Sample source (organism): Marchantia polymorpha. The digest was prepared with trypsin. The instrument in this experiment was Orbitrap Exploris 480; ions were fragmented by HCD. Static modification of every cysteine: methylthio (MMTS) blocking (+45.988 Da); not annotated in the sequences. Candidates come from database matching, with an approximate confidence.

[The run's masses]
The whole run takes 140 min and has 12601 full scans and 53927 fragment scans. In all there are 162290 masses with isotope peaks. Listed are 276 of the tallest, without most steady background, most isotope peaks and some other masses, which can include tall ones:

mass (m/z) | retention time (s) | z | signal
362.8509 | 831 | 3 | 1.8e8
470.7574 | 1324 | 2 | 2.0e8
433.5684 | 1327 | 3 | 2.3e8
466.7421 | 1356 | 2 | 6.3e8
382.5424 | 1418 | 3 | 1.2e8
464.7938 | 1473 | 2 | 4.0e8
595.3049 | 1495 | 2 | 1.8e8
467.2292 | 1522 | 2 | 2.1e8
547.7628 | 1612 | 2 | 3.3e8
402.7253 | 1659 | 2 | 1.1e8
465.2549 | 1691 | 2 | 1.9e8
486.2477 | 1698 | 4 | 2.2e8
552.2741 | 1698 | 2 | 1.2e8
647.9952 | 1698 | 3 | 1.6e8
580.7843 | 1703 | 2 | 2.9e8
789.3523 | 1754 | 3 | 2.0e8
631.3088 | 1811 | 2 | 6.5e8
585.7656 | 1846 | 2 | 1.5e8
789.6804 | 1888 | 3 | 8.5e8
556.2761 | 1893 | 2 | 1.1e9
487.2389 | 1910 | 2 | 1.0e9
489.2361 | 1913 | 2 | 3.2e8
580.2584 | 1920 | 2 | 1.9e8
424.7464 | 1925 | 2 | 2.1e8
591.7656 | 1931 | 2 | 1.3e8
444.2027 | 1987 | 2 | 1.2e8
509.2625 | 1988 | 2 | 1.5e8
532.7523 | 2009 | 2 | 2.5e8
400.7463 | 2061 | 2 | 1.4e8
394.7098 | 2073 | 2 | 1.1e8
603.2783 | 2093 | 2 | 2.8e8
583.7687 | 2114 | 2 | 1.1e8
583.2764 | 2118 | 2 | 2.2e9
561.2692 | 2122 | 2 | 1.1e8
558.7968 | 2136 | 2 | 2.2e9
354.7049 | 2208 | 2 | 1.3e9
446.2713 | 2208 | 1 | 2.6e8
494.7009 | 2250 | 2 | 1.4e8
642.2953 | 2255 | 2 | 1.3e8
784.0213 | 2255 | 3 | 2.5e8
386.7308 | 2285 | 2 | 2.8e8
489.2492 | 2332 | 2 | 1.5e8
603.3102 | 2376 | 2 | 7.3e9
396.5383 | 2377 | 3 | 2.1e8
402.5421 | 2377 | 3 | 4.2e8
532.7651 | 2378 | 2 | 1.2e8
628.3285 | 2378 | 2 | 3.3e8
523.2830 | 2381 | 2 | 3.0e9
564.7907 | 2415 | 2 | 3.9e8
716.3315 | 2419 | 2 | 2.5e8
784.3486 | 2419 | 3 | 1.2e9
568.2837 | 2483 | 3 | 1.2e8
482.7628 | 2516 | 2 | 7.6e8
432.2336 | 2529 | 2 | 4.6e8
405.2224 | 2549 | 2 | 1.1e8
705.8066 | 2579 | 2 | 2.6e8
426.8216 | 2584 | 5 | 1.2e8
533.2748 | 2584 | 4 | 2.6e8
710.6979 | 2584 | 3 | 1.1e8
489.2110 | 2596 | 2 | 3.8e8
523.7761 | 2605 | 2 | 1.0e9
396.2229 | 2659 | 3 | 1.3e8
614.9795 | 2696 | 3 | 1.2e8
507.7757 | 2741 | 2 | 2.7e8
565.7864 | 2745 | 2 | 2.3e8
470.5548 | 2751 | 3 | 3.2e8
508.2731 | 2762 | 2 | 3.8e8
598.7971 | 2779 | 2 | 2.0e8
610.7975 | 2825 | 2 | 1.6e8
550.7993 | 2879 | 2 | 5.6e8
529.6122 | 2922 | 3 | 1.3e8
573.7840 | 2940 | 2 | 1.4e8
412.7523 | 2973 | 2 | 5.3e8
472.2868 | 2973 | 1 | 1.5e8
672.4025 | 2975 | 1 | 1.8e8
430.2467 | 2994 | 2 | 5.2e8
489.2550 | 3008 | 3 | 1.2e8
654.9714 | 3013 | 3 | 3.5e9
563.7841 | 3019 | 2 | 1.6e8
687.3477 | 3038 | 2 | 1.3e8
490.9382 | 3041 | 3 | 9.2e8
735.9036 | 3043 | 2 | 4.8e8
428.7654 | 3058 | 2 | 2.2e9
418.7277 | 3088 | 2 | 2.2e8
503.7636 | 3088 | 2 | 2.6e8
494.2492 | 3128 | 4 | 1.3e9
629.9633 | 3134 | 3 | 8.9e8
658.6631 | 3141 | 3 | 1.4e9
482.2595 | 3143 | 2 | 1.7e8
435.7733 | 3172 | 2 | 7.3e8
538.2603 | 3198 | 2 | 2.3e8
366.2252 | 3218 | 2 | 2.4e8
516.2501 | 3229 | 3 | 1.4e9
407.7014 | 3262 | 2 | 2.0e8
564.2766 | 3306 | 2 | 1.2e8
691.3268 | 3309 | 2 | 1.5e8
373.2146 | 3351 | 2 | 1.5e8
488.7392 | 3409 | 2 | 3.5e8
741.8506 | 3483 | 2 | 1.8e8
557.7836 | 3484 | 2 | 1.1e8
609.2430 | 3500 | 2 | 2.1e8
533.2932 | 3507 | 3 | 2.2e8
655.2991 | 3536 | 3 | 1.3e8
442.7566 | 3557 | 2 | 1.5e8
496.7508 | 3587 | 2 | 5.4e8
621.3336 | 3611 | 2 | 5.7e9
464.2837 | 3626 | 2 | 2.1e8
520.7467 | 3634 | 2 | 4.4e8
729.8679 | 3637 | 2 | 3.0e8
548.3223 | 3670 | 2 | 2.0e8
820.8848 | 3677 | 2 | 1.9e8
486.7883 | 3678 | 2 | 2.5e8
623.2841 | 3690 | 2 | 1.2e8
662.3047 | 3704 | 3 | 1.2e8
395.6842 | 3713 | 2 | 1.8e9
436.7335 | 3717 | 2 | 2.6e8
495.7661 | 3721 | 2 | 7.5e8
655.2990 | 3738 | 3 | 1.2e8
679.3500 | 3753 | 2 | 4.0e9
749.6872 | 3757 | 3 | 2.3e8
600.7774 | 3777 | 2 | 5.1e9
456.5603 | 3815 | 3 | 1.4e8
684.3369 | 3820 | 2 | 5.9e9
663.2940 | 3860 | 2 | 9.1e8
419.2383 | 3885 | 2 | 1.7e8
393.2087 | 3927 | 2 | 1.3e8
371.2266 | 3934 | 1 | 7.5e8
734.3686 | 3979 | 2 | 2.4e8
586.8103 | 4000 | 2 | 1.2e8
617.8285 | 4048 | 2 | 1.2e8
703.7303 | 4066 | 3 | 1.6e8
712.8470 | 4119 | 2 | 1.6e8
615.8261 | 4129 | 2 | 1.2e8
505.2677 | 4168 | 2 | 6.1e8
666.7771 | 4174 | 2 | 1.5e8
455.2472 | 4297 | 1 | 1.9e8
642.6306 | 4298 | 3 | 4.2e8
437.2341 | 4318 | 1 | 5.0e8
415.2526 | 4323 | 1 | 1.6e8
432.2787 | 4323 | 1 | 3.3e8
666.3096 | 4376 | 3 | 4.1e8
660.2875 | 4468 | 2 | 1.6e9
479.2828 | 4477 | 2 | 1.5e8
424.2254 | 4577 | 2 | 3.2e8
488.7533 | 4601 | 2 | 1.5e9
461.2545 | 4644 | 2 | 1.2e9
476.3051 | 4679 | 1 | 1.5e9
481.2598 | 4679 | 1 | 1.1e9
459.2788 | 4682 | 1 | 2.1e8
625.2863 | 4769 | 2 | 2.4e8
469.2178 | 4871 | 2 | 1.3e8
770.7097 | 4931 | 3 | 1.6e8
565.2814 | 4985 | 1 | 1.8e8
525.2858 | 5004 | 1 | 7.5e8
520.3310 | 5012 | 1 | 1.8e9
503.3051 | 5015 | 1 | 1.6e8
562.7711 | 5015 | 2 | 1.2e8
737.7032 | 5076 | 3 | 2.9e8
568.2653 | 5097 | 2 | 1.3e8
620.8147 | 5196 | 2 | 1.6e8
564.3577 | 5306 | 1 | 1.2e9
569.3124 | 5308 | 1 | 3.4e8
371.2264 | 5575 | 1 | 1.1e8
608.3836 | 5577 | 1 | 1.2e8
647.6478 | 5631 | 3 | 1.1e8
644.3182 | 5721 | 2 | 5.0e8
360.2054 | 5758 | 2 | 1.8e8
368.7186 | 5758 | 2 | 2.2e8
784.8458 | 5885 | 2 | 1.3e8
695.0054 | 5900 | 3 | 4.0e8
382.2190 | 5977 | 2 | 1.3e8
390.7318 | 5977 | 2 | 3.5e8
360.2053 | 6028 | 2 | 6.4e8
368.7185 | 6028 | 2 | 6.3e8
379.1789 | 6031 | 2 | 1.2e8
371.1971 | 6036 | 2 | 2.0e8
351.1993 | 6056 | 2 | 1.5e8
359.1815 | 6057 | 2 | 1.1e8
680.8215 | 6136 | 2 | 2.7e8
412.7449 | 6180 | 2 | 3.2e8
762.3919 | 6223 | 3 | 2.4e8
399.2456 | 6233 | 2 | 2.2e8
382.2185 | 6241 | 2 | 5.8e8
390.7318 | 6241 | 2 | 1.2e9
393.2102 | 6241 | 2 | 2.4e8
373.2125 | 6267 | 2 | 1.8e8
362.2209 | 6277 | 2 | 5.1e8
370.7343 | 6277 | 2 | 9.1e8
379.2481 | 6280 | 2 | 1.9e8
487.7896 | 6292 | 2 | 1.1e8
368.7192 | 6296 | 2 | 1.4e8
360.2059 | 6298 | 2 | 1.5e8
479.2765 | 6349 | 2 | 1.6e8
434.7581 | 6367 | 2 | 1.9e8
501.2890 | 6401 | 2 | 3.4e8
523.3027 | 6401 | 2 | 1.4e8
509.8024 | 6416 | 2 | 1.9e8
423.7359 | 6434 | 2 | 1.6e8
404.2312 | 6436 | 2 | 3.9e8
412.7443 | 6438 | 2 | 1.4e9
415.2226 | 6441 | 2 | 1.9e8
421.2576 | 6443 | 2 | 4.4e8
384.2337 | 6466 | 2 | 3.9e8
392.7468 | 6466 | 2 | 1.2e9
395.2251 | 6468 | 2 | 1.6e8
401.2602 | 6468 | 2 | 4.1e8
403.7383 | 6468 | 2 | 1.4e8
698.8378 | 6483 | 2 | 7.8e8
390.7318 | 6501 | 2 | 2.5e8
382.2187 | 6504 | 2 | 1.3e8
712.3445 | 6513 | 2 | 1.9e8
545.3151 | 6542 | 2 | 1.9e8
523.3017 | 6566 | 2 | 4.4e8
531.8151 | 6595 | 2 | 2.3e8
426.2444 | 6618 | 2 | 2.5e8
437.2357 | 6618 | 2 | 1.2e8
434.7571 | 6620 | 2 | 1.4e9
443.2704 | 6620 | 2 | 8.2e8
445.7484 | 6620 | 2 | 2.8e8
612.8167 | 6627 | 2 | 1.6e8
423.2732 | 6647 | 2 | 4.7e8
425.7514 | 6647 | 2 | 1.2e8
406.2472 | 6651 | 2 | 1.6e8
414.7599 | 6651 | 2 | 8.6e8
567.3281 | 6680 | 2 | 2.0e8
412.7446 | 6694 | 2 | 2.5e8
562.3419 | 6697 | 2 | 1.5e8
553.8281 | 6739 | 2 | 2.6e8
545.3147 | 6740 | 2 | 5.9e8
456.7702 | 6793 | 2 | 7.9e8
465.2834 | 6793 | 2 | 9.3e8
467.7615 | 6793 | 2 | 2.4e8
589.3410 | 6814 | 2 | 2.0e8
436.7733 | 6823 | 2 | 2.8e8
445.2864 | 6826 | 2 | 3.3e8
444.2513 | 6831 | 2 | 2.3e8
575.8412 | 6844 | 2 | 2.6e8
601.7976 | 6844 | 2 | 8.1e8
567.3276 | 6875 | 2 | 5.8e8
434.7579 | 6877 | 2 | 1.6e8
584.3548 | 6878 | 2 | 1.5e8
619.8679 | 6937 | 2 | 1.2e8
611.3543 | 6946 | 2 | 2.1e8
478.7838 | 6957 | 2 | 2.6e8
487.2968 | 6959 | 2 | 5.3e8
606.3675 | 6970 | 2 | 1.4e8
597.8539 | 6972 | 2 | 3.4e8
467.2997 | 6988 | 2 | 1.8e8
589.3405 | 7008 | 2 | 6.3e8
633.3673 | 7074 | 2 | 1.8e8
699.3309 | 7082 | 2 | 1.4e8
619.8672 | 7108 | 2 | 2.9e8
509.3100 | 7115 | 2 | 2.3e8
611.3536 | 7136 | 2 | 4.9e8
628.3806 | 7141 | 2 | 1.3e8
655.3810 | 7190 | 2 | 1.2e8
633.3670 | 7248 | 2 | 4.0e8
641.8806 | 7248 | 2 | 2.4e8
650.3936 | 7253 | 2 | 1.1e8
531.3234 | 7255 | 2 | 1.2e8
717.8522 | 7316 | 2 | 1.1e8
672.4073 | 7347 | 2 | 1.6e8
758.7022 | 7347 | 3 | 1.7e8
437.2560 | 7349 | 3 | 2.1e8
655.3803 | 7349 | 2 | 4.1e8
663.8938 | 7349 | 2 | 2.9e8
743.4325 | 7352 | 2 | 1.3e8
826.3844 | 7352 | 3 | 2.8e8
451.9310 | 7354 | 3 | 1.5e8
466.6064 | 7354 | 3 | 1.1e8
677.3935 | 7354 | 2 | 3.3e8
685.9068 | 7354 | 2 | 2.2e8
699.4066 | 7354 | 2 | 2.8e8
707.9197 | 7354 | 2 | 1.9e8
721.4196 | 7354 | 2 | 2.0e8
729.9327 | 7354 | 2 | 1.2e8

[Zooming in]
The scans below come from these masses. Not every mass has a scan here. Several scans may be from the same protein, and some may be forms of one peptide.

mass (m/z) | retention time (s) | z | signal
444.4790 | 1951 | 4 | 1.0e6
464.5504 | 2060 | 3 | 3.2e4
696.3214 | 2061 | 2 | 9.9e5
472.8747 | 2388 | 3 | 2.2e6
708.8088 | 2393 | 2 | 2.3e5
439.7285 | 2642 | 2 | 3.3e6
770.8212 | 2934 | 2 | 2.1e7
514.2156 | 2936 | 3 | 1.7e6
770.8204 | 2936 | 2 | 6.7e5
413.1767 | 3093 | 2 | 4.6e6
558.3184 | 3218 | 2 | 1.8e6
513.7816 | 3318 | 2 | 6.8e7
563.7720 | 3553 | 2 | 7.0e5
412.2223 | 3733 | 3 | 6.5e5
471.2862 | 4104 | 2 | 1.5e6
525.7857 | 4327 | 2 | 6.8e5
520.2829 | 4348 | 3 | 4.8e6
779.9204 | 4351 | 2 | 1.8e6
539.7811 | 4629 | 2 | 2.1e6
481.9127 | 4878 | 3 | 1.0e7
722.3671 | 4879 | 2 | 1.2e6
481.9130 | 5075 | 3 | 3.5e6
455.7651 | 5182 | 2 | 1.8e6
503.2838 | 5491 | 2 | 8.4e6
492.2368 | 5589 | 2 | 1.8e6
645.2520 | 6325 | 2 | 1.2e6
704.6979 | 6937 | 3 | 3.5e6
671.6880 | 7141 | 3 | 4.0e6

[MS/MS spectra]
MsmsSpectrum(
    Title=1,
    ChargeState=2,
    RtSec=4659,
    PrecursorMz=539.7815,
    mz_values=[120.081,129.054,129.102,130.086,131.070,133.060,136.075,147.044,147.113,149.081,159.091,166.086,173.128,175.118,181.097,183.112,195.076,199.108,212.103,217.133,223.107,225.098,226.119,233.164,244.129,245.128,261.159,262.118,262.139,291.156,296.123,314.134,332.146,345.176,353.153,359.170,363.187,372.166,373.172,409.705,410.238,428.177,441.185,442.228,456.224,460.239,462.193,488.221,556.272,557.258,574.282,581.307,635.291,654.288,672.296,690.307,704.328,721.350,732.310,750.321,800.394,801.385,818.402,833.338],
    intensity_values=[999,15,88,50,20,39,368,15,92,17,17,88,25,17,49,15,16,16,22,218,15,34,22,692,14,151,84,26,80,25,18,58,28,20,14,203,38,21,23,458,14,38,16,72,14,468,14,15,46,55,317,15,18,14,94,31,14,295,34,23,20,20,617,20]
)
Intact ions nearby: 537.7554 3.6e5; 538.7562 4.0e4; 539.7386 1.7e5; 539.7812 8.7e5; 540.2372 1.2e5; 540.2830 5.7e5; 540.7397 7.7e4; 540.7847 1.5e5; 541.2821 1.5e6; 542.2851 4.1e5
Peak annotations: F immonium 120.081, y1-H2O+ 129.102, y1-NH3+ 130.086, y1+ 147.113, int(PT-H2O) 181.097, int(PT) 199.108, int(NP) 212.103, int(PF-CO) 217.133, a2+ 233.164, y2-H2O+ 244.129, int(PF) 245.128, b2+ 261.159, int(FN) 262.118, y2+ 262.139, int(PTD-H2O) 296.123, int(PTD) 314.134, y3-H2O+ 345.176, int(PFN) 359.170, y3+ 363.187, y7++ 409.705, int(NPTD) 428.177, y4-H2O+ 442.228, int(PFNP) 456.224, y4+ 460.239, y5-H2O+ 556.272, y5-NH3+ 557.258, y5+ 574.282, int(PFNPTD) 672.296, y6-NH3+ 704.328, y6+ 721.350, b7-NH3+ 800.394, y7+ 818.402
Best match: FLPFNPTDK [secure]

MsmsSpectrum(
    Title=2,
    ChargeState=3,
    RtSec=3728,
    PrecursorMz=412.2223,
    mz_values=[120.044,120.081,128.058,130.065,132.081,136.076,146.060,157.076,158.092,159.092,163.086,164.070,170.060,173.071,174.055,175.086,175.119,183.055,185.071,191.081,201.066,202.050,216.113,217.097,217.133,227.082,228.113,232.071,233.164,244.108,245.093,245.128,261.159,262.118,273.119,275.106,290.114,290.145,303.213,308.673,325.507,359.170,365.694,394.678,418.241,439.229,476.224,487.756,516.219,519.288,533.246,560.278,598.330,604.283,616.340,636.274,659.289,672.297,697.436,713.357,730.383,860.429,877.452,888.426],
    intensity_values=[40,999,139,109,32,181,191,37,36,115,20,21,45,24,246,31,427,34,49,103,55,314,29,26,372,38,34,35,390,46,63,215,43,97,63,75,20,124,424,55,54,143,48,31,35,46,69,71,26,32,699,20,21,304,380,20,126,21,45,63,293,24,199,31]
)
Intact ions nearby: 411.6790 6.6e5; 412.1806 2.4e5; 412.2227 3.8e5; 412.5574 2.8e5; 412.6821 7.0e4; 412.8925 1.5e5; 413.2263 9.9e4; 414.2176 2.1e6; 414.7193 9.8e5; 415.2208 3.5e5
Compared with scan 1, this peptide measures about 156.10 Da heavier. Recurring here: scan 1's b2+. Moved by the same mass: scan 1's y1+ to 303.213 (y2+ here), y2+ to 418.241 (y3+ here), y3+ to 519.288 (y4+ here), y4+ to 616.340 (y5+ here), y5+ to 730.383 (y6+ here).
Peak annotations: F immonium 120.081, y1-NH3+ 158.092, y1+ 175.119, int(PF-CO) 217.133, a2+ 233.164, int(PF) 245.128, b2+ 261.159, int(FN) 262.118, y2+ 303.213, y5++ 308.673, y8+++ 325.507, int(PFN) 359.170, y6++ 365.694, y3+ 418.241, y7++ 439.229, y8++ 487.756, y4+ 519.288, y5-H2O+ 598.330, y5+ 616.340, int(PFNPTD) 672.297, y6-NH3+ 713.357, y6+ 730.383, y7-NH3+ 860.429, y7+ 877.452
Best match: FLPFNPTDKR [secure]

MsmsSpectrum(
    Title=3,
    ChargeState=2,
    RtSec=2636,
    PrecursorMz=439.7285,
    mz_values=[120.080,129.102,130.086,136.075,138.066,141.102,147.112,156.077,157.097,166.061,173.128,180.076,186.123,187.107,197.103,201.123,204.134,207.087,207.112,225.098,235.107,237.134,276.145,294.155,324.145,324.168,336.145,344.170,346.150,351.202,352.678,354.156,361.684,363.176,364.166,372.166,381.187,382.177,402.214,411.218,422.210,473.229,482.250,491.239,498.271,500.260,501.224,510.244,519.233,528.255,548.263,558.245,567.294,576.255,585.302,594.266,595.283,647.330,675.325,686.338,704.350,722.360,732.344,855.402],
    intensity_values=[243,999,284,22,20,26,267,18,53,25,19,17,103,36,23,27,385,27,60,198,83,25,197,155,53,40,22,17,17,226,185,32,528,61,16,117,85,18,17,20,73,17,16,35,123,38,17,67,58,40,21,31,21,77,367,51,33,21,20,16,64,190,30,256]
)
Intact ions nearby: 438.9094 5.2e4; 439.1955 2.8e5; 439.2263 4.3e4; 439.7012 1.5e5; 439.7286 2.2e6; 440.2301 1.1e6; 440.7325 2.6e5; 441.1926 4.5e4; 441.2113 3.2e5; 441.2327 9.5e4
Peak annotations: F immonium 120.080, a2+ 129.102, y1-NH3+ 130.086, y1+ 147.112, b2+ 157.097, y2-H2O+ 186.123, y2-NH3+ 187.107, int(HS-CO) 197.103, y2+ 204.134, int(HS-H2O) 207.087, int(SF-CO) 207.112, int(HS) 225.098, int(SF) 235.107, int(VH) 237.134, b3-H2O+ 276.145, b3+ 294.155, int(VHS) 324.168, y3+ 351.202, y6-H2O++ 352.678, int(HSF-H2O) 354.156, y6++ 361.684, b4-H2O+ 363.176, int(SFF-H2O) 364.166, int(HSF) 372.166, b4+ 381.187, int(SFF) 382.177, y7-H2O++ 402.214, y7++ 411.218, y4+ 498.271, a5+ 500.260, b5-H2O+ 510.244, int(HSFF) 519.233, b5+ 528.255, y5-H2O+ 567.294, y5+ 585.302, a6+ 647.330, b6+ 675.325, y6-H2O+ 704.350, y6+ 722.360, b7+ 732.344
Best match: GVHSFFGK [secure]

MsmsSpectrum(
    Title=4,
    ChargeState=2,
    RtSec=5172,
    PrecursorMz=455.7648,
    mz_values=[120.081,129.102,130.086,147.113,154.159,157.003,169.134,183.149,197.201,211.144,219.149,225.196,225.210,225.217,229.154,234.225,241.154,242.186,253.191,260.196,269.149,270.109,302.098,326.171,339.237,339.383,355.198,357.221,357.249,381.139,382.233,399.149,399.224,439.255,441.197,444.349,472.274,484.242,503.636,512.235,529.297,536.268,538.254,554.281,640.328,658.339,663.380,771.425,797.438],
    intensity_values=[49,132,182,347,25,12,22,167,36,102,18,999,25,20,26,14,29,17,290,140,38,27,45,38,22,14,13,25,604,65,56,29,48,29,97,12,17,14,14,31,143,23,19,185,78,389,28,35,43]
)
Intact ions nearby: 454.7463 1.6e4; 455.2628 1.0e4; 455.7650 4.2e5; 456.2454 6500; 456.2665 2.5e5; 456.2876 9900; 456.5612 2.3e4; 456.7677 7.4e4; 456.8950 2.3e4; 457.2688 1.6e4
Peak annotations: y1-H2O+ 129.102, y1-NH3+ 130.086, y1+ 147.113, int(PL-CO) 183.149, int(PL) 211.144, a2+ 225.196, y2-H2O+ 242.186, b2+ 253.191, y2+ 260.196, int(GDP) 270.109, int(EGD) 302.098, int(DPL) 326.171, y3-H2O+ 339.237, y3+ 357.249, b3+ 382.233, int(EGDP) 399.149, b4+ 439.255, y4+ 472.274, y5+ 529.297, b5-H2O+ 536.268, b5+ 554.281, y6-H2O+ 640.328, y6+ 658.339, y7+ 771.425
Best match: [+26.0157]-LLEGDPLK [favoured]

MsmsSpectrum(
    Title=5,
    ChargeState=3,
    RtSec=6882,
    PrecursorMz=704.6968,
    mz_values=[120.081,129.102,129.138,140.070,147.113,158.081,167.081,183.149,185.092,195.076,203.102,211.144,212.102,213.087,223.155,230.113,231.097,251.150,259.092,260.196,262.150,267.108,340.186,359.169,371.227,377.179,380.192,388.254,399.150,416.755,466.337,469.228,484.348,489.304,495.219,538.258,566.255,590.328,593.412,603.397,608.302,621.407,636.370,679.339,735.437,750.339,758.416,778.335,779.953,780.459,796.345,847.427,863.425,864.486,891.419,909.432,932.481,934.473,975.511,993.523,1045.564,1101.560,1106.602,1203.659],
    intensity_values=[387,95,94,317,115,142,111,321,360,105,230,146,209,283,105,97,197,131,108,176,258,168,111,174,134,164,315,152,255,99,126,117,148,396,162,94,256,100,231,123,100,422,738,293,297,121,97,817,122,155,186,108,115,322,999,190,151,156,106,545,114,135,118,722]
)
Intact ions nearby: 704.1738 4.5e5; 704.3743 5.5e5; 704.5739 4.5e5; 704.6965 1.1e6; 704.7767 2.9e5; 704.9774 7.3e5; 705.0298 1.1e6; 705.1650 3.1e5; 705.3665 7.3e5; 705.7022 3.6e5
Peak annotations: F immonium 120.081, y1-H2O+ 129.102, y1+ 147.113, int(IP-CO) 183.149, a2+ 203.102, int(IP) 211.144, int(TQ-H2O) 212.102, b2-H2O+ 213.087, int(HI-CO) 223.155, int(TQ) 230.113, b2+ 231.097, int(HI) 251.150, int(EE) 259.092, y2+ 260.196, int(EH) 267.108, int(PIE) 340.186, int(FTQ-H2O) 359.169, y3-NH3+ 371.227, int(FTQ) 377.179, int(LEH) 380.192, y3+ 388.254, b4-H2O+ 399.150, int(PIEE) 469.228, y4+ 489.304, int(DLEH) 495.219, y5+ 636.370, y6+ 735.437, b7-H2O+ 778.335, b7+ 796.345, y7+ 864.486, b8-H2O+ 891.419, b8+ 909.432, y8-H2O+ 975.511, y8+ 993.523, b10-H2O+ 1101.560, y9+ 1106.602, y10+ 1203.659
Best match: ETADLEHIPIEEVFTQLK [secure]

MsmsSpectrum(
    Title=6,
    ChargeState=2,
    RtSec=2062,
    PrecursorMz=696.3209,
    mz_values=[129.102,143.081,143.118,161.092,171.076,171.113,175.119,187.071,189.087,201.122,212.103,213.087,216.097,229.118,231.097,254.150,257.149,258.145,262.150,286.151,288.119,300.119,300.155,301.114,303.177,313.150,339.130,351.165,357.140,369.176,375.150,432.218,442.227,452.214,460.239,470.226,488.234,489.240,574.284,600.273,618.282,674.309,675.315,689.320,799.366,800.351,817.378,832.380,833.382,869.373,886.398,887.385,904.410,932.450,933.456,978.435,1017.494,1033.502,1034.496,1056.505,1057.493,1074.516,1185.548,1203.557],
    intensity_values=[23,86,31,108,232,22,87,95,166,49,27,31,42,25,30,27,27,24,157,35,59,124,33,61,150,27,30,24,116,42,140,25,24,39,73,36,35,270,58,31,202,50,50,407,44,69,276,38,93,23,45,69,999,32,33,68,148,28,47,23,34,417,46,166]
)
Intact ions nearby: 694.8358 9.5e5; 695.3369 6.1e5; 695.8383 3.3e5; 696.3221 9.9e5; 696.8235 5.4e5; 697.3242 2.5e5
Peak annotations: int(GL-CO) 143.118, a2+ 161.092, b2-H2O+ 171.076, int(GL) 171.113, y1+ 175.119, int(EG) 187.071, b2+ 189.087, int(LS) 201.122, int(TE-H2O) 213.087, int(SQ) 216.097, int(TE) 231.097, int(GLS) 258.145, y2-NH3+ 286.151, int(TEG) 288.119, b3-H2O+ 300.119, int(EGL) 300.155, y2+ 303.177, b4-H2O+ 357.140, b4+ 375.150, y3+ 432.218, a5+ 460.239, b5-H2O+ 470.226, b5+ 488.234, y4+ 489.240, y5-H2O+ 600.273, y5+ 618.282, y6+ 689.320, y7-H2O+ 799.366, y7-NH3+ 800.351, y7+ 817.378, y8-H2O+ 886.398, y8-NH3+ 887.385, y8+ 904.410, y9+ 1017.494, y10-H2O+ 1056.505, y10-NH3+ 1057.493, y10+ 1074.516, y11-H2O+ 1185.548, y11+ 1203.557
Best match: STEGLSQAEGEQR [secure]

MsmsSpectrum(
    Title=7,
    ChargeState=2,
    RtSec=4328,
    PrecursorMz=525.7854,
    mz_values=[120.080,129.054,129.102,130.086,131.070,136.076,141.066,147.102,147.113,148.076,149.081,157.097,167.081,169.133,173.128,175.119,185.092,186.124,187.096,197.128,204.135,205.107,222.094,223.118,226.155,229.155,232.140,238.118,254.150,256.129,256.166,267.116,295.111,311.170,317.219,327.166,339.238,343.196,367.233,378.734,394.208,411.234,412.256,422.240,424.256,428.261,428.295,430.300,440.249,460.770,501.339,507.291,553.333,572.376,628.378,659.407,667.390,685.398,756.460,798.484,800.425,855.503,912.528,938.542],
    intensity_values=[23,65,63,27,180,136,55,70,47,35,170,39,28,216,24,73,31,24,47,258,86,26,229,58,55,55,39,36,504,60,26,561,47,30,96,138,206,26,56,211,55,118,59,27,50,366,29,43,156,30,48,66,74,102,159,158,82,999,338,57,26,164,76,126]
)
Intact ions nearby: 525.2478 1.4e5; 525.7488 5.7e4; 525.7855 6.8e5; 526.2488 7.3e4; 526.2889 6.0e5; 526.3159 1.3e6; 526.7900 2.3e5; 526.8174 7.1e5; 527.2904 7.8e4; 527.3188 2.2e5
Peak annotations: y1-H2O+ 129.102, y1-NH3+ 130.086, Y immonium 136.076, y1+ 147.113, y2-H2O+ 186.124, y2+ 204.135, int(PSA-H2O) 238.118, int(PSA) 256.129, int(AAL) 256.166, a2+ 267.116, b2+ 295.111, y3+ 317.219, int(PSAA) 327.166, int(SAAL) 343.196, y8++ 378.734, y4+ 430.300, int(PSAAL) 440.249, y5+ 501.339, int(PSAALL) 553.333, y6+ 572.376, y7+ 659.407, y8+ 756.460
Best match: MYPSAALLGK [secure]

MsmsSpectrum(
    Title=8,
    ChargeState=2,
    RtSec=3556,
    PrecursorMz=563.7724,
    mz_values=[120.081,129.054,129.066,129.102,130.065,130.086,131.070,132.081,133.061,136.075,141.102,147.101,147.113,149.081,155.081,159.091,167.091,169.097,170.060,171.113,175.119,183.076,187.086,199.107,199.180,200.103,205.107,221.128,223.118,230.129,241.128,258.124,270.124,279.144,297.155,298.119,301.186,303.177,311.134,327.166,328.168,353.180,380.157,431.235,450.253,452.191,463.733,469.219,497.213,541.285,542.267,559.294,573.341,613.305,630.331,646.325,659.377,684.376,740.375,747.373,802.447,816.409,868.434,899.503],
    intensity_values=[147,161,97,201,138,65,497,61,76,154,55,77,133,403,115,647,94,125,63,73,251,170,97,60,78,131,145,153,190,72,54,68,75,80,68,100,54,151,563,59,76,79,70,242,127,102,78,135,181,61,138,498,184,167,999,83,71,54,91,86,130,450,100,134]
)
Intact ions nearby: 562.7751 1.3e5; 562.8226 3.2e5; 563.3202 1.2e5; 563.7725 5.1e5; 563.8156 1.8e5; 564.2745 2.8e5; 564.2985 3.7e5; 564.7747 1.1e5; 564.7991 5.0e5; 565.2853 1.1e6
Peak annotations: a2+ 155.081, W immonium 159.091, y1+ 175.119, b2+ 183.076, int(AQ) 200.103, int(WA-CO) 230.129, int(WA) 258.124, y2+ 303.177, b3+ 311.134, y3+ 431.235, a4+ 469.219, b4+ 497.213, y4-H2O+ 541.285, y4-NH3+ 542.267, y4+ 559.294, y5-NH3+ 613.305, y5+ 630.331, y6+ 816.409
Best match: [-17.0265]-QAQWAQQQR [secure]

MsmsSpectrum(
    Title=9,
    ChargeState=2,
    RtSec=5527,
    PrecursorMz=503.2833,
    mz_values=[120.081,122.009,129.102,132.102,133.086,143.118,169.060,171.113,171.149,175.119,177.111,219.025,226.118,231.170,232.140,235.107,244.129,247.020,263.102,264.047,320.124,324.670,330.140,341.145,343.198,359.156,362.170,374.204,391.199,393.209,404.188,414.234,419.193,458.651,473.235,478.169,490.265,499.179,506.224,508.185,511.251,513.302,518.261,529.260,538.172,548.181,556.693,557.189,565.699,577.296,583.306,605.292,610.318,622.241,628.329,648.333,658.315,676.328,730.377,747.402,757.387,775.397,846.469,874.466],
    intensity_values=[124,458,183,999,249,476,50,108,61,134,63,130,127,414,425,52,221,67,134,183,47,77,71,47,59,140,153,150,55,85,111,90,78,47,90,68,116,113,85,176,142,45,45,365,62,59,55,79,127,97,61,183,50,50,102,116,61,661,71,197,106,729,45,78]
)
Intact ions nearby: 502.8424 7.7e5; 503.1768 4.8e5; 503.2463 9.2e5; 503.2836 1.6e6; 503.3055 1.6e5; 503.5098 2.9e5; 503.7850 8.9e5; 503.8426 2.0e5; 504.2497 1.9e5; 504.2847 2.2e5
Peak annotations: F immonium 120.081, y1+ 132.102, a2+ 143.118, b2+ 171.113, y2+ 231.170, int(DF-CO) 235.107, int(DK) 244.129, int(DF) 263.102, int(DKD) 359.156, int(DFV) 362.170, int(KDF) 391.199, b4+ 414.234, int(KDFV) 490.265, int(DKDF) 506.224, b5-H2O+ 511.251, b5+ 529.260, a6+ 648.333, b6-H2O+ 658.315, b6+ 676.328, a7+ 747.402, b7-H2O+ 757.387, b7+ 775.397, a8+ 846.469, b8+ 874.466
Best match: GIDKDFVVL [secure]

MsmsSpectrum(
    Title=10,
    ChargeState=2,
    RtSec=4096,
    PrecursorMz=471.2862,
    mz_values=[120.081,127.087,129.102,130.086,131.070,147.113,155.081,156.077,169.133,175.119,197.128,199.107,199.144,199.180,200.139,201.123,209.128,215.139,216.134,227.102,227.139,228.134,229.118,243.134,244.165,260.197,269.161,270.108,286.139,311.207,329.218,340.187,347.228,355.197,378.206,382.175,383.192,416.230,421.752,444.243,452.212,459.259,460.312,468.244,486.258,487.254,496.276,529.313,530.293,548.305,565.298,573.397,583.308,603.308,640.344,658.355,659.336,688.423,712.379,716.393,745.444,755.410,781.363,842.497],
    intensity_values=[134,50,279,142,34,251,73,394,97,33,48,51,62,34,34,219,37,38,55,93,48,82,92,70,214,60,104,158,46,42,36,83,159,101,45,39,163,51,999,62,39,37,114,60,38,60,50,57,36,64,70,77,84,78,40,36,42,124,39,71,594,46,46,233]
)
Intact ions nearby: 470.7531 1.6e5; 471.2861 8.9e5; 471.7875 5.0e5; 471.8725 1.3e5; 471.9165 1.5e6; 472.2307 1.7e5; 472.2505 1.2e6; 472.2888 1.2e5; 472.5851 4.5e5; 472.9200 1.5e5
Peak annotations: int(PG-CO) 127.087, y1-H2O+ 129.102, y1-NH3+ 130.086, y1+ 147.113, int(PG) 155.081, a2+ 169.133, b2+ 197.128, int(IS) 201.123, int(DI) 229.118, y2+ 260.197, int(PGD) 270.108, int(GDI) 286.139, y3-H2O+ 329.218, y3+ 347.228, int(PGDI) 383.192, y8++ 421.752, y4+ 460.312, int(PGDII) 496.276, y5+ 573.397, int(PGDIIS) 583.308, y6+ 688.423, y7+ 745.444, y8+ 842.497
Best match: VPGDIISIK [secure]

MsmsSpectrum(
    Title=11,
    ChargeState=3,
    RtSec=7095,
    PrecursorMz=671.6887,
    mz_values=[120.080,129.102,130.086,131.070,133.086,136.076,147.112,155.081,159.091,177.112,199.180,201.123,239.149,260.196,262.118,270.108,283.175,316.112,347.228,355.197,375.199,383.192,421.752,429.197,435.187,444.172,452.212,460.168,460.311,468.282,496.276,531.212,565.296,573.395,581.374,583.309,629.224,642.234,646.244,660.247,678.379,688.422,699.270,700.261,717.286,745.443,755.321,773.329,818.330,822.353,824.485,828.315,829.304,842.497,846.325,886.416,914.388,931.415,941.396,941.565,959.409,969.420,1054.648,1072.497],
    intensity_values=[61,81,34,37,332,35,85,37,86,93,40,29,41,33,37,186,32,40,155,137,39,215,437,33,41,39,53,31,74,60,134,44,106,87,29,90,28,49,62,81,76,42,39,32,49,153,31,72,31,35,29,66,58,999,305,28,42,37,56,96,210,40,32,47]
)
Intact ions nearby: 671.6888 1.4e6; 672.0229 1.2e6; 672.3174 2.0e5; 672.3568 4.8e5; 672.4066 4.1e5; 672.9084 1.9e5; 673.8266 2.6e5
Against scan 10, this peptide measures about 1071.49 Da heavier. Shared peaks include that scan's y2+, y3+, y4+, y5+, y6+, y7+, y8+ and y8++.
Peak annotations: y1-H2O+ 129.102, y1-NH3+ 130.086, y1+ 147.112, int(PG) 155.081, W immonium 159.091, int(IS) 201.123, y2+ 260.196, int(PGD) 270.108, int(DAE) 316.112, y3+ 347.228, int(PGDI) 383.192, y8++ 421.752, int(DAEI) 429.197, int(EQDA) 444.172, int(SEQD) 460.168, y4+ 460.311, int(PGDII) 496.276, y5+ 573.395, int(PGDIIS) 583.309, b5-NH3+ 629.224, b5+ 646.244, y6+ 688.422, b6-H2O+ 699.270, b6-NH3+ 700.261, b6+ 717.286, y7+ 745.443, a7+ 818.330, y8-H2O+ 824.485, b7-H2O+ 828.315, b7-NH3+ 829.304, y8+ 842.497, b7+ 846.325, a8+ 931.415, b8-H2O+ 941.396, y9+ 941.565, b8+ 959.409, y10+ 1054.648, b9+ 1072.497
Best match: WSEQDAEILVPGDIISIK [secure]

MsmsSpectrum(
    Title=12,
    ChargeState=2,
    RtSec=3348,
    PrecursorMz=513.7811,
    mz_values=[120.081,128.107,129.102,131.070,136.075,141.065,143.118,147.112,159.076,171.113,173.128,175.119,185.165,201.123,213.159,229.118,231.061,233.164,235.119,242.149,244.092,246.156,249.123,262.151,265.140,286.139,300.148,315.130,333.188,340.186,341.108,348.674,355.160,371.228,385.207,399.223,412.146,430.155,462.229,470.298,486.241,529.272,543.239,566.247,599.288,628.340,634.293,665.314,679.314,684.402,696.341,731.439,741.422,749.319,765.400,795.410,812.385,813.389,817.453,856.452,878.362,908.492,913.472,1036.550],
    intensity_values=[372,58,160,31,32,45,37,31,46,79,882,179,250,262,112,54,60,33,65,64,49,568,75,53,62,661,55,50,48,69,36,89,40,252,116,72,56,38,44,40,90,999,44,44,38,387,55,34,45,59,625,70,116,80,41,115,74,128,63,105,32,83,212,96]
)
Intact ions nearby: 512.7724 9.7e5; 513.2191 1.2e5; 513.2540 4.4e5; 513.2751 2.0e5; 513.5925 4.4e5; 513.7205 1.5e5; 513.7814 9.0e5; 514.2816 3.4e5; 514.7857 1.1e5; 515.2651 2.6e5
Peak annotations: a2+ 143.118, b2+ 171.113, y1+ 175.119, y2+ 246.156, y5++ 265.140, b3+ 286.139, int(PADA) 355.160, a4+ 371.228, int(GDIV) 385.207, b4+ 399.223, y5+ 529.272, y6+ 628.340, y7+ 741.422, y8+ 856.452, y9+ 913.472
Best match: LGDIVPADAR [secure]

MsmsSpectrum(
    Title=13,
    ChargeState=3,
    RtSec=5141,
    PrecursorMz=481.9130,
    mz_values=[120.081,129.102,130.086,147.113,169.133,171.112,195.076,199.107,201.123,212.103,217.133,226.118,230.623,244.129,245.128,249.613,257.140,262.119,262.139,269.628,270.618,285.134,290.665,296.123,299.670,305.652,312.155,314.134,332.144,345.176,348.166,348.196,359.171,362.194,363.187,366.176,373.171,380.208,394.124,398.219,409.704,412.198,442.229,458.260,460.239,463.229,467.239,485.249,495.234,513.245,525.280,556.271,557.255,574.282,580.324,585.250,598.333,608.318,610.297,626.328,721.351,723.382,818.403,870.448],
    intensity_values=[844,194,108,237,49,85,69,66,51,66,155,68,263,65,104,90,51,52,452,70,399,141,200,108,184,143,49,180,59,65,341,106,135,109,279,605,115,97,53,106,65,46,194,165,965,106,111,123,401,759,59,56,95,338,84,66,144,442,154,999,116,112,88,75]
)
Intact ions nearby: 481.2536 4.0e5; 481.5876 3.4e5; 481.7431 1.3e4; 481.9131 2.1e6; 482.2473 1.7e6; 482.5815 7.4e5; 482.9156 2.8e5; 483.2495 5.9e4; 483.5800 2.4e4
Against scan 1, this peptide measures about 365.17 Da heavier. The peaks in common include scan 1's y1+, y2+, y3+, y4+, y5+, y6+, y7+ and y7++. Moved by the same mass: that scan's b2+ to 626.328 (b5+ here).
Peak annotations: F immonium 120.081, y1-H2O+ 129.102, y1-NH3+ 130.086, y1+ 147.113, int(PT-CO) 171.112, int(PT) 199.107, a2+ 201.123, int(NP) 212.103, int(PF-CO) 217.133, y4++ 230.623, y2-H2O+ 244.129, int(PF) 245.128, int(HF-CO) 257.140, int(FN) 262.119, y2+ 262.139, int(HF) 285.134, int(PTD-H2O) 296.123, int(PTD) 314.134, y3-H2O+ 345.176, b3-H2O+ 348.166, int(PFN) 359.171, b6++ 362.194, y3+ 363.187, b3+ 366.176, int(HFL) 398.219, y7++ 409.704, y4-H2O+ 442.229, y4+ 460.239, a4+ 485.249, b4-H2O+ 495.234, b4+ 513.245, y5-H2O+ 556.271, y5-NH3+ 557.255, y5+ 574.282, a5+ 598.333, b5+ 626.328, y6+ 721.351, b6+ 723.382, y7+ 818.403, b7+ 870.448
Best match: EVHFLPFNPTDK [secure]

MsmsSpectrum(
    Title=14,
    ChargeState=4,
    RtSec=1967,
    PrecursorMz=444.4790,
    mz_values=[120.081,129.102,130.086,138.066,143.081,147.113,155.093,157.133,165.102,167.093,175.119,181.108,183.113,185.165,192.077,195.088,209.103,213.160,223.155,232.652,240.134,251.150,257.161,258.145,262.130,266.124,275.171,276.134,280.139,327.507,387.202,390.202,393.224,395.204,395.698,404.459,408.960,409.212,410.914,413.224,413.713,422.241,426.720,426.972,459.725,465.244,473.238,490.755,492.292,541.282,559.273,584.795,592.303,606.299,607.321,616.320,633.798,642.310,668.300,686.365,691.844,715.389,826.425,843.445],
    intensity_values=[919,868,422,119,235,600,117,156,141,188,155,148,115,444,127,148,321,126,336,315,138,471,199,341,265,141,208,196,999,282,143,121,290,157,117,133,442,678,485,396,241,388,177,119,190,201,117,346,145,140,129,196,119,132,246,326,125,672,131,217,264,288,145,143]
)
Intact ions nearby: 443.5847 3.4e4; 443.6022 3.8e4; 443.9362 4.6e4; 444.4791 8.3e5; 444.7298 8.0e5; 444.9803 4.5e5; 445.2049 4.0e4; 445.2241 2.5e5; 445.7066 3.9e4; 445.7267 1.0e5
Peak annotations: F immonium 120.081, y1-H2O+ 129.102, y1-NH3+ 130.086, b2+ 143.081, y1+ 147.113, int(GH-CO) 167.093, int(AH-CO) 181.108, int(LV-CO) 185.165, int(GH) 195.088, int(AH) 209.103, int(LV) 213.160, int(HL-CO) 223.155, int(HL) 251.150, y2-H2O+ 257.161, y2-NH3+ 258.145, b3-H2O+ 262.130, int(HQ) 266.124, y2+ 275.171, int(FQ) 276.134, b3+ 280.139, y8+++ 327.507, b11+++ 387.202, y10+++ 390.202, b4+ 393.224, y14++++ 408.960, y14++++ isotope 409.212, y7-NH3++ 413.713, y3+ 422.241, y15++++ 426.720, y15++++ isotope 426.972, int(HLVD) 465.244, y8++ 490.755, b5+ 492.292, y9++ 541.282, y10++ 584.795, p+++ 592.303, b6+ 607.321, y5+ 616.320, y11-NH3++ 633.798, y11++ 642.310, y12++ 691.844, y6+ 715.389, y7-NH3+ 826.425, y7+ 843.445
Best match: AAHLVDSTHQVGHFQK [secure]

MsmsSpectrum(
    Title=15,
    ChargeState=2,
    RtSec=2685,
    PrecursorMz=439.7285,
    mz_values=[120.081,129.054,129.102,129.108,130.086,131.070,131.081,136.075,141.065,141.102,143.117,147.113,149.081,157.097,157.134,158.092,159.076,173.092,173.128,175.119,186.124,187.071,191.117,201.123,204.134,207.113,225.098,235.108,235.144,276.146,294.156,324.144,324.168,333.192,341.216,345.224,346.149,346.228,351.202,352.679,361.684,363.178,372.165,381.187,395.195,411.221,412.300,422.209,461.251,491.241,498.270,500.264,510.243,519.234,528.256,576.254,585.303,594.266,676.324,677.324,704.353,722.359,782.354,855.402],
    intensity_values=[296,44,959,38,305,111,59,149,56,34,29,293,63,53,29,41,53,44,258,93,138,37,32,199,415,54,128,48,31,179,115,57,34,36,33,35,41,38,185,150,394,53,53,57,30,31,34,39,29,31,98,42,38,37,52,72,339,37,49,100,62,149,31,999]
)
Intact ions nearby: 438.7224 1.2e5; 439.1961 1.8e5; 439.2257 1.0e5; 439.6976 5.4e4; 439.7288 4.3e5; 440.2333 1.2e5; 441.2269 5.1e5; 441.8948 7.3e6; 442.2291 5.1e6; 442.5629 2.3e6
Same precursor as scan 3. Recurring here: that scan's y1+, y2+, y3+, y4+, y5+, y6+, y6++ and y7++.
Peak annotations: F immonium 120.081, a2+ 129.102, y1-NH3+ 130.086, y1+ 147.113, b2+ 157.097, y2-H2O+ 186.124, y2+ 204.134, int(SF-CO) 207.113, int(HS) 225.098, int(SF) 235.108, b3-H2O+ 276.146, b3+ 294.156, int(VHS) 324.168, y3-H2O+ 333.192, y3+ 351.202, y6-H2O++ 352.679, y6++ 361.684, b4-H2O+ 363.178, int(HSF) 372.165, b4+ 381.187, y7++ 411.221, y4+ 498.270, a5+ 500.264, b5-H2O+ 510.243, int(HSFF) 519.234, b5+ 528.256, y5+ 585.303, y6-H2O+ 704.353, y6+ 722.359
Best match: GVHSFFGK [secure]

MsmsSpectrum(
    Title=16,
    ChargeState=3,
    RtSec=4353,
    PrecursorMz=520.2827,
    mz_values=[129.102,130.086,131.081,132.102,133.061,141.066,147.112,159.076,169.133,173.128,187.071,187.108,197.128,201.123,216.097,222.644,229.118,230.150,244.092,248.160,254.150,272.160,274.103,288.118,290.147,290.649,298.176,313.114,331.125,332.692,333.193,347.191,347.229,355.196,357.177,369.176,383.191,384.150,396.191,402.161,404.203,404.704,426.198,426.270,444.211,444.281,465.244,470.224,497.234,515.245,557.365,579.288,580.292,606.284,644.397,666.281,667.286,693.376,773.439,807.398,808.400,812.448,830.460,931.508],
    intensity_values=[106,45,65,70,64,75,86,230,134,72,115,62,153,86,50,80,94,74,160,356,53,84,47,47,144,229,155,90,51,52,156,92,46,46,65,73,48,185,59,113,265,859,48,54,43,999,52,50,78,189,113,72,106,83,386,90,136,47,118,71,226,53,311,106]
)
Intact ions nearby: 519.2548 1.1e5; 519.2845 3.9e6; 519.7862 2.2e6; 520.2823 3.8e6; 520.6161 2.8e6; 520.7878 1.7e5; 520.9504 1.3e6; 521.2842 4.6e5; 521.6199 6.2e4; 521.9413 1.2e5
Peak annotations: y1-H2O+ 129.102, y1-NH3+ 130.086, int(SA-CO) 131.081, int(SA-H2O) 141.066, y1+ 147.112, int(SA) 159.076, int(PV-CO) 169.133, int(GE) 187.071, int(PV) 197.128, a2+ 201.123, int(QS) 216.097, y4++ 222.644, b2+ 229.118, y2-H2O+ 230.150, int(DQ) 244.092, y2+ 248.160, int(SAL-H2O) 254.150, int(SAL) 272.160, int(GES) 274.103, int(TGE) 288.118, int(SLP) 298.176, int(DQS-H2O) 313.114, int(DQS) 331.125, y3+ 347.229, b3+ 357.177, int(DQSA) 402.161, b4-H2O+ 426.198, y4-H2O+ 426.270, b4+ 444.211, y4+ 444.281, b5-H2O+ 497.234, b5+ 515.245, y5+ 557.365, y6+ 644.397, y7+ 773.439, y8-H2O+ 812.448, y8+ 830.460, y9+ 931.508
Best match: IDQSALTGESLPVTK [secure]

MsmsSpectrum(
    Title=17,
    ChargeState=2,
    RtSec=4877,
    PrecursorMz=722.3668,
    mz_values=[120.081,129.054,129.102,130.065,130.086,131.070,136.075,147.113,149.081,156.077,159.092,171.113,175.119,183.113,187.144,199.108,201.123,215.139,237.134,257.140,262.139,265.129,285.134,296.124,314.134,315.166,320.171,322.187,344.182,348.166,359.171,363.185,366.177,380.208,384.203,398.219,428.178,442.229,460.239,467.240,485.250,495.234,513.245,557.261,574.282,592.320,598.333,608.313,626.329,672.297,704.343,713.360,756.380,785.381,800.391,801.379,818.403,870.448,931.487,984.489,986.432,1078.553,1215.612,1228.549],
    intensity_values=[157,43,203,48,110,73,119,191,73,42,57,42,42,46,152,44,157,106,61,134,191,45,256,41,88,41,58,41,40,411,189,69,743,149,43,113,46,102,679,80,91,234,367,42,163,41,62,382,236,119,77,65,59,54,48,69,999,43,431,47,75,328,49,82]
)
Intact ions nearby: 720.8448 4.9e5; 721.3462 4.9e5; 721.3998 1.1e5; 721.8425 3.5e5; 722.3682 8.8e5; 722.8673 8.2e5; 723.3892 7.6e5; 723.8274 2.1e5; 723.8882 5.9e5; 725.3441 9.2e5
The same neutral mass as scan 13, at another charge, but 4 min earlier. Recurring here: that scan's b5+, b7+, y1+, y2+, y3+, y4+, y5+ and y7+.
Peak annotations: F immonium 120.081, y1-H2O+ 129.102, y1-NH3+ 130.086, y1+ 147.113, int(PT-CO) 171.113, int(PT) 199.108, a2+ 201.123, int(VH) 237.134, int(HF-CO) 257.140, y2+ 262.139, int(HF) 285.134, int(PTD-H2O) 296.124, int(PTD) 314.134, b3-H2O+ 348.166, int(PFN) 359.171, y3+ 363.185, b3+ 366.177, int(VHF) 384.203, int(HFL) 398.219, int(NPTD) 428.178, y4-H2O+ 442.229, y4+ 460.239, a4+ 485.250, b4-H2O+ 495.234, b4+ 513.245, y5-NH3+ 557.261, y5+ 574.282, a5+ 598.333, y10++ 608.313, b5+ 626.329, int(PFNPTD) 672.297, p-H2O++ 713.360, y7-H2O+ 800.391, y7-NH3+ 801.379, y7+ 818.403, b7+ 870.448, y8+ 931.487, b8+ 984.489, y9+ 1078.553, y10+ 1215.612
Best match: EVHFLPFNPTDK [secure]

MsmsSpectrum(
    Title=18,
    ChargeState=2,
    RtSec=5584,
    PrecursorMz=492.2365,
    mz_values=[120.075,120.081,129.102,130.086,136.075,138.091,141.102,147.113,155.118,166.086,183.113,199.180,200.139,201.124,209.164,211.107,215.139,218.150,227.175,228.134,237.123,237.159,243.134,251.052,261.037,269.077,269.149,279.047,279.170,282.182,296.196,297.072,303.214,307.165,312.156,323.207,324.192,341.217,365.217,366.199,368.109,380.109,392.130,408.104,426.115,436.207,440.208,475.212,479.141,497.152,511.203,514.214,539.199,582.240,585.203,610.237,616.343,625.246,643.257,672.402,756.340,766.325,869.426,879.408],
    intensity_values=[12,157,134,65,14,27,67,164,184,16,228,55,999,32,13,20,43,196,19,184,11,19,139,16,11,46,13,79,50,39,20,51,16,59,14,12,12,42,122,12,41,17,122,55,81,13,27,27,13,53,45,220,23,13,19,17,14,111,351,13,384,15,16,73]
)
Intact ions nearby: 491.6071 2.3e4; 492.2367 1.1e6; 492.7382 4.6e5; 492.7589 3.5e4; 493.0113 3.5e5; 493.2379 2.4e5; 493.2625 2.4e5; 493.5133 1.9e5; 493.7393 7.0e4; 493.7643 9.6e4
Peak annotations: F immonium 120.081, y1-H2O+ 129.102, y1-NH3+ 130.086, y1+ 147.113, int(LI-CO) 199.180, a2+ 200.139, y2-NH3+ 201.124, b2-NH3+ 211.107, int(IE-CO) 215.139, y2+ 218.150, int(LI) 227.175, b2+ 228.134, int(IE) 243.134, int(EC-CO) 251.052, int(EC-H2O) 261.037, int(CF-CO) 269.077, int(EC) 279.047, int(CF) 297.072, b3-H2O+ 323.207, b3-NH3+ 324.192, b3+ 341.217, y3+ 365.217, int(CFA) 368.109, int(IEC) 392.130, int(ECF-H2O) 408.104, int(ECF) 426.115, int(ECFA) 497.152, y4+ 514.214, int(IECF) 539.199, y5-H2O+ 625.246, y5+ 643.257, y6+ 756.340, b6+ 766.325, y7+ 869.426
Best match: NLIECFAK [uncertain]; or NIIECFAK [uncertain]
I/L variants: identical fragment masses.

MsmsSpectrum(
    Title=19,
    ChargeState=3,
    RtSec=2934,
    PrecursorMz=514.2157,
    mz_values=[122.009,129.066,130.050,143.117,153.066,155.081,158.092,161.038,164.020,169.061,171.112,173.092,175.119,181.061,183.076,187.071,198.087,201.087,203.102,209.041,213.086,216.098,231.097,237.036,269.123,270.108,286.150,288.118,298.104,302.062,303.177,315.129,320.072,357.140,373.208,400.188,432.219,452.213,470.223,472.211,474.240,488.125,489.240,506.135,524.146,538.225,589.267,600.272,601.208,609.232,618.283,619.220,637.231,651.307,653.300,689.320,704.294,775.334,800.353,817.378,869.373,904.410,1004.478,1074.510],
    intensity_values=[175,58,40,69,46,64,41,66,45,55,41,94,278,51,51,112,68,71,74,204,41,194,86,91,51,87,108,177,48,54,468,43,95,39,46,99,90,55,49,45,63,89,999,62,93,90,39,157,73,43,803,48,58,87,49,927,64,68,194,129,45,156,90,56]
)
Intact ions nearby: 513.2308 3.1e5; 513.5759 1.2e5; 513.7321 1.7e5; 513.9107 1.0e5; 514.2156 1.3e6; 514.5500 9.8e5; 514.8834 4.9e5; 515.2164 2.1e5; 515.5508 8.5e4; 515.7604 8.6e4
Relative to scan 6, this peptide measures about 149.00 Da heavier. Shared peaks include scan 6's y2+, y3+, y4+, y5+, y6+, y7+, y8+ and y10+. Moved by the same mass: scan 6's b4+ to 524.146 (b5+ here), b5+ to 637.231 (b6+ here).
Peak annotations: a1+ 122.009, int(GL-CO) 143.117, y1-NH3+ 158.092, int(EG-H2O) 169.061, int(GL) 171.112, int(AE-CO) 173.092, y1+ 175.119, int(AE-H2O) 183.076, int(EG) 187.071, int(SQ-H2O) 198.087, int(AE) 201.087, int(TE-CO) 203.102, a2+ 209.041, int(TE-H2O) 213.086, int(SQ) 216.098, int(TE) 231.097, b2+ 237.036, int(TEG-H2O) 270.108, y2-NH3+ 286.150, int(TEG) 288.118, y2+ 303.177, int(GEQ) 315.129, b3-H2O+ 320.072, y7-H2O++ 400.188, y3+ 432.219, y4-NH3+ 472.211, y4+ 489.240, b5-H2O+ 506.135, b5+ 524.146, y5-H2O+ 600.272, a6+ 609.232, y5+ 618.283, b6-H2O+ 619.220, b6+ 637.231, y6+ 689.320, y7-NH3+ 800.353, y7+ 817.378, y8+ 904.410, y10+ 1074.510
Best match: CSTEGLSQAEGEQR [secure]

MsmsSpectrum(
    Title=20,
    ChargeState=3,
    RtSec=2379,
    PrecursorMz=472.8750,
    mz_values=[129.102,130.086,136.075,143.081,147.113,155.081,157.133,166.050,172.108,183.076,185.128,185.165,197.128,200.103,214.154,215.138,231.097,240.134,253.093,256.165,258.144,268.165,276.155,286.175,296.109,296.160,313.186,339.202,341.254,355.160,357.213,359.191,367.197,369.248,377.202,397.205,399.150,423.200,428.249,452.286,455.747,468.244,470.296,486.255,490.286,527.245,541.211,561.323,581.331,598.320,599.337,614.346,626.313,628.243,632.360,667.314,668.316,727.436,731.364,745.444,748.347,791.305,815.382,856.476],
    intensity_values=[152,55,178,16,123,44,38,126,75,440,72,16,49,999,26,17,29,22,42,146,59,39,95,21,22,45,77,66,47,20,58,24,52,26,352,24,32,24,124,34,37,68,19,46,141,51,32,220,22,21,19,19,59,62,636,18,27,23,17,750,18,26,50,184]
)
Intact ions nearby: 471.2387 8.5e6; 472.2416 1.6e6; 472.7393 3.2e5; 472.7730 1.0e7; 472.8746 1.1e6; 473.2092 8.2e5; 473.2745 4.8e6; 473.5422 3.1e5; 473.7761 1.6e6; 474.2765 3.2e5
Peak annotations: y1-H2O+ 129.102, y1-NH3+ 130.086, Y immonium 136.075, y1+ 147.113, y2+ 296.109, b5+ 527.245, y5+ 541.211, a6+ 598.320, b6+ 626.313, y6+ 628.243, y7+ 791.305
Best match: KPGDEVYSGSTCK [probable]
Likely also present: AQIAAITEK, charge 2, m/z 472.77; its peaks: b2+ 200.103, y2+ 276.155, b3+ 313.186, y3+ 377.202, y4+ 490.286, y5+ 561.323, y6+ 632.360, y7+ 745.444

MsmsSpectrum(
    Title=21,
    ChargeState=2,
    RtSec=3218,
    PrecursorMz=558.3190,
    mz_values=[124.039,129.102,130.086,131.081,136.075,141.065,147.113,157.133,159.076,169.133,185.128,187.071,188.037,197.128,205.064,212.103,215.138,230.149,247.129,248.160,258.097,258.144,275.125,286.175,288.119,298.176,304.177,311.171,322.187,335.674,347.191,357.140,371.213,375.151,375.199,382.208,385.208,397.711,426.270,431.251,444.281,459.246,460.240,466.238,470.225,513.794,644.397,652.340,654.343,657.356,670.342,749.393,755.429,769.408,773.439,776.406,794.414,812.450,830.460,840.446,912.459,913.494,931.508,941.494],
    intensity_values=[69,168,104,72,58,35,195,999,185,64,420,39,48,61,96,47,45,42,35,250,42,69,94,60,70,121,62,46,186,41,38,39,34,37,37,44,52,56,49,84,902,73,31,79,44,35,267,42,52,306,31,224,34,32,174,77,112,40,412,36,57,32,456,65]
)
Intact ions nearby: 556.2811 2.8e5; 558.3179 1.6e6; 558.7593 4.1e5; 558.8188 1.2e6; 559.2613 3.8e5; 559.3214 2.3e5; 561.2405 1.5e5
Compared with scan 16, this peptide measures about 443.20 Da lighter. The peaks in common include that scan's y1+, y2+, y4+, y6+, y7+, y8+ and y9+.
Peak annotations: y1-H2O+ 129.102, y1-NH3+ 130.086, int(TG-CO) 131.081, int(TG-H2O) 141.065, y1+ 147.113, a2+ 157.133, int(TG) 159.076, int(PV-CO) 169.133, b2+ 185.128, int(GE) 187.071, int(PV) 197.128, int(LT) 215.138, y2-H2O+ 230.149, y2+ 248.160, b3+ 286.175, int(TGE) 288.119, int(SLP) 298.176, int(TGES) 375.151, y4-H2O+ 426.270, y4+ 444.281, y10-H2O++ 513.794, y6+ 644.397, b7-H2O+ 654.343, y7-H2O+ 755.429, b8+ 769.408, y7+ 773.439, y8-H2O+ 812.450, y8+ 830.460, y9-H2O+ 913.494, y9+ 931.508
Best match: ALTGESLPVTK [secure]

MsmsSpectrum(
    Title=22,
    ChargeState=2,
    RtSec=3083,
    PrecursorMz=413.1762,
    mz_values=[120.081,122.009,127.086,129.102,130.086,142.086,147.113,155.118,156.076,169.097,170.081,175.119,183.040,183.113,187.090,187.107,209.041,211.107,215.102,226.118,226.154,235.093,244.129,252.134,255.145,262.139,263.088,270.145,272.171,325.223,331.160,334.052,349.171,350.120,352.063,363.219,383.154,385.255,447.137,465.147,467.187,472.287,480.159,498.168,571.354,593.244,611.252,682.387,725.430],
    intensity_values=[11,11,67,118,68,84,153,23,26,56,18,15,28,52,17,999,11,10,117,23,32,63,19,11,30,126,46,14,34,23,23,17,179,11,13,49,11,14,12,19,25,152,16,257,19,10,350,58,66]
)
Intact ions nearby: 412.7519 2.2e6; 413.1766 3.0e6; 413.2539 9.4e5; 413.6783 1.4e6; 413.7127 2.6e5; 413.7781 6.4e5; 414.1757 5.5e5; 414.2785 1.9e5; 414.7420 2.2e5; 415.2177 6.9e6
Peak annotations: y1-H2O+ 129.102, y1-NH3+ 130.086, y1+ 147.113, a2+ 187.107, b2+ 215.102, int(LC-CO) 235.093, y2-H2O+ 244.129, y2+ 262.139, int(LC) 263.088, y3-H2O+ 331.160, int(CSD-H2O) 334.052, y3+ 349.171, int(LCS) 350.120, int(CSD) 352.063, int(LCSD) 465.147, y4-H2O+ 480.159, y4+ 498.168, y5-H2O+ 593.244, y5+ 611.252
Best match: DVLCSDK [secure]

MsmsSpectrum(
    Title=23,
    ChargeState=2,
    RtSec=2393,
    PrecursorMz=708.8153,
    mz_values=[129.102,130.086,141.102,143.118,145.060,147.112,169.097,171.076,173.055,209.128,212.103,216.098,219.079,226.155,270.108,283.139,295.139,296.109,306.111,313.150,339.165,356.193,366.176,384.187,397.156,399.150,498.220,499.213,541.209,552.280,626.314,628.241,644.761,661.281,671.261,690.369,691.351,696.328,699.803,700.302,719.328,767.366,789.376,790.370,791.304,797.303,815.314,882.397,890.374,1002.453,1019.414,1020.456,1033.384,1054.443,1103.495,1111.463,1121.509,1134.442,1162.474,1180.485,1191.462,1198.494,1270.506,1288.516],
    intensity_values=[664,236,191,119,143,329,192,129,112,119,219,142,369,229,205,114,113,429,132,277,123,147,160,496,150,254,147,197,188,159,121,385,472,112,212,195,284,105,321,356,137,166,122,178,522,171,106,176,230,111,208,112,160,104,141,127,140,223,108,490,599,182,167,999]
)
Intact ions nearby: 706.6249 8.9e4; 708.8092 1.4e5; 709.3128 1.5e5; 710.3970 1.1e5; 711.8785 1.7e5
Same neutral mass as scan 20, at another charge and at about the same time. Shared peaks include that scan's b6+, y1+, y2+, y5+, y6+ and y7+.
Peak annotations: y1-H2O+ 129.102, y1-NH3+ 130.086, int(SG) 145.060, y1+ 147.112, int(GD) 173.055, b2-NH3+ 209.128, b2+ 226.155, int(PGD) 270.108, y2+ 296.109, y6-NH3++ 306.111, y3+ 397.156, int(PGDE) 399.150, int(PGDEV) 498.220, y5+ 541.209, b6+ 626.314, y6+ 628.241, y12++ 644.761, int(PGDEVY) 661.281, p-H2O++ 699.803, p-NH3++ 700.302, b7+ 789.376, y7+ 791.304, y8+ 890.374, b10-H2O+ 1002.453, y9+ 1019.414, b10+ 1020.456, b11-H2O+ 1103.495, b11+ 1121.509, y10+ 1134.442, y11+ 1191.462, b12+ 1270.506, y12+ 1288.516
Best match: KPGDEVYSGSTCK [probable]

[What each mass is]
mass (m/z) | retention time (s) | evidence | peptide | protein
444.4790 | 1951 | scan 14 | AAHLVDSTHQVGHFQK | Plasma membrane ATPase (A0AAF6B024)
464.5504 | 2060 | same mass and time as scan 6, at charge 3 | STEGLSQAEGEQR | Plasma membrane ATPase (A0AAF6B024)
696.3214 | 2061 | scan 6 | STEGLSQAEGEQR | Plasma membrane ATPase (A0AAF6B024)
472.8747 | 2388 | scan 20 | KPGDEVYSGSTCK | Plasma membrane ATPase (A0AAF6B024)
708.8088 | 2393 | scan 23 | KPGDEVYSGSTCK | Plasma membrane ATPase (A0AAF6B024)
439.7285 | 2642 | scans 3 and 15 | GVHSFFGK | Plasma membrane ATPase (A0AAF6B024)
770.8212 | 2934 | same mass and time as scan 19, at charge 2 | CSTEGLSQAEGEQR | Plasma membrane ATPase (A0AAF6B024)
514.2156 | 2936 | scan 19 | CSTEGLSQAEGEQR | Plasma membrane ATPase (A0AAF6B024)
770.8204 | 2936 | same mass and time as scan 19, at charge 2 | CSTEGLSQAEGEQR | Plasma membrane ATPase (A0AAF6B024)
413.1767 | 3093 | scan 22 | DVLCSDK | Plasma membrane ATPase (A0AAF6B024)
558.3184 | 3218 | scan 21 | ALTGESLPVTK | Plasma membrane ATPase (A0AAF6B024)
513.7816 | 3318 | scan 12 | LGDIVPADAR | Plasma membrane ATPase (A0AAF6B024)
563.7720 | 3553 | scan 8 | [-17.0265]-QAQWAQQQR | a variant or close relative of Plasma membrane ATPase (A0AAF6B024)
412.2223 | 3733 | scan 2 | FLPFNPTDKR | Plasma membrane ATPase (A0AAF6B024)
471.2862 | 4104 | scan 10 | VPGDIISIK | Plasma membrane ATPase (A0AAF6B024)
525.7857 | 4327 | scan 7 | MYPSAALLGK | a variant or close relative of Plasma membrane ATPase (A0AAF6B024)
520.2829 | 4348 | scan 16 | IDQSALTGESLPVTK | Plasma membrane ATPase (A0AAF6B024)
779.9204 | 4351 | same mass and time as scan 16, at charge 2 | IDQSALTGESLPVTK | Plasma membrane ATPase (A0AAF6B024)
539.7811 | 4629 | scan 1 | FLPFNPTDK | Plasma membrane ATPase (A0AAF6B024)
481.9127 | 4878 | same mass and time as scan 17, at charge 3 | EVHFLPFNPTDK | Plasma membrane ATPase (A0AAF6B024)
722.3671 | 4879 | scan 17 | EVHFLPFNPTDK | Plasma membrane ATPase (A0AAF6B024)
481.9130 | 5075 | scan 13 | EVHFLPFNPTDK | Plasma membrane ATPase (A0AAF6B024)
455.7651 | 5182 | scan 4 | [+26.0157]-LLEGDPLK (uncertain) | Plasma membrane ATPase (A0AAF6B024), if the peptide is right
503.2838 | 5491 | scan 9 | GIDKDFVVL | Plasma membrane ATPase (A0AAF6B024)
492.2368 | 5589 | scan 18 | NLIECFAK (I or L uncertain) | Plasma membrane ATPase (A0AAF6B024)
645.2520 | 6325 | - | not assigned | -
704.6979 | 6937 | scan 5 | ETADLEHIPIEEVFTQLK | Plasma membrane ATPase (A0AAF6B024)
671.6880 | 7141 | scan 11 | WSEQDAEILVPGDIISIK | Plasma membrane ATPase (A0AAF6B024)

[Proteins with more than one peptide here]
- Scans 1, 2, 3, 5, 6, 7, 8, 9, 10, 11, 12, 13, 14, 15, 16, 17, 18, 19, 20, 21, 22 and 23: 19 peptides of Plasma membrane ATPase (Mp_3g12390, A0AAF6B024) or of its close relatives. Scan 4 may belong here too.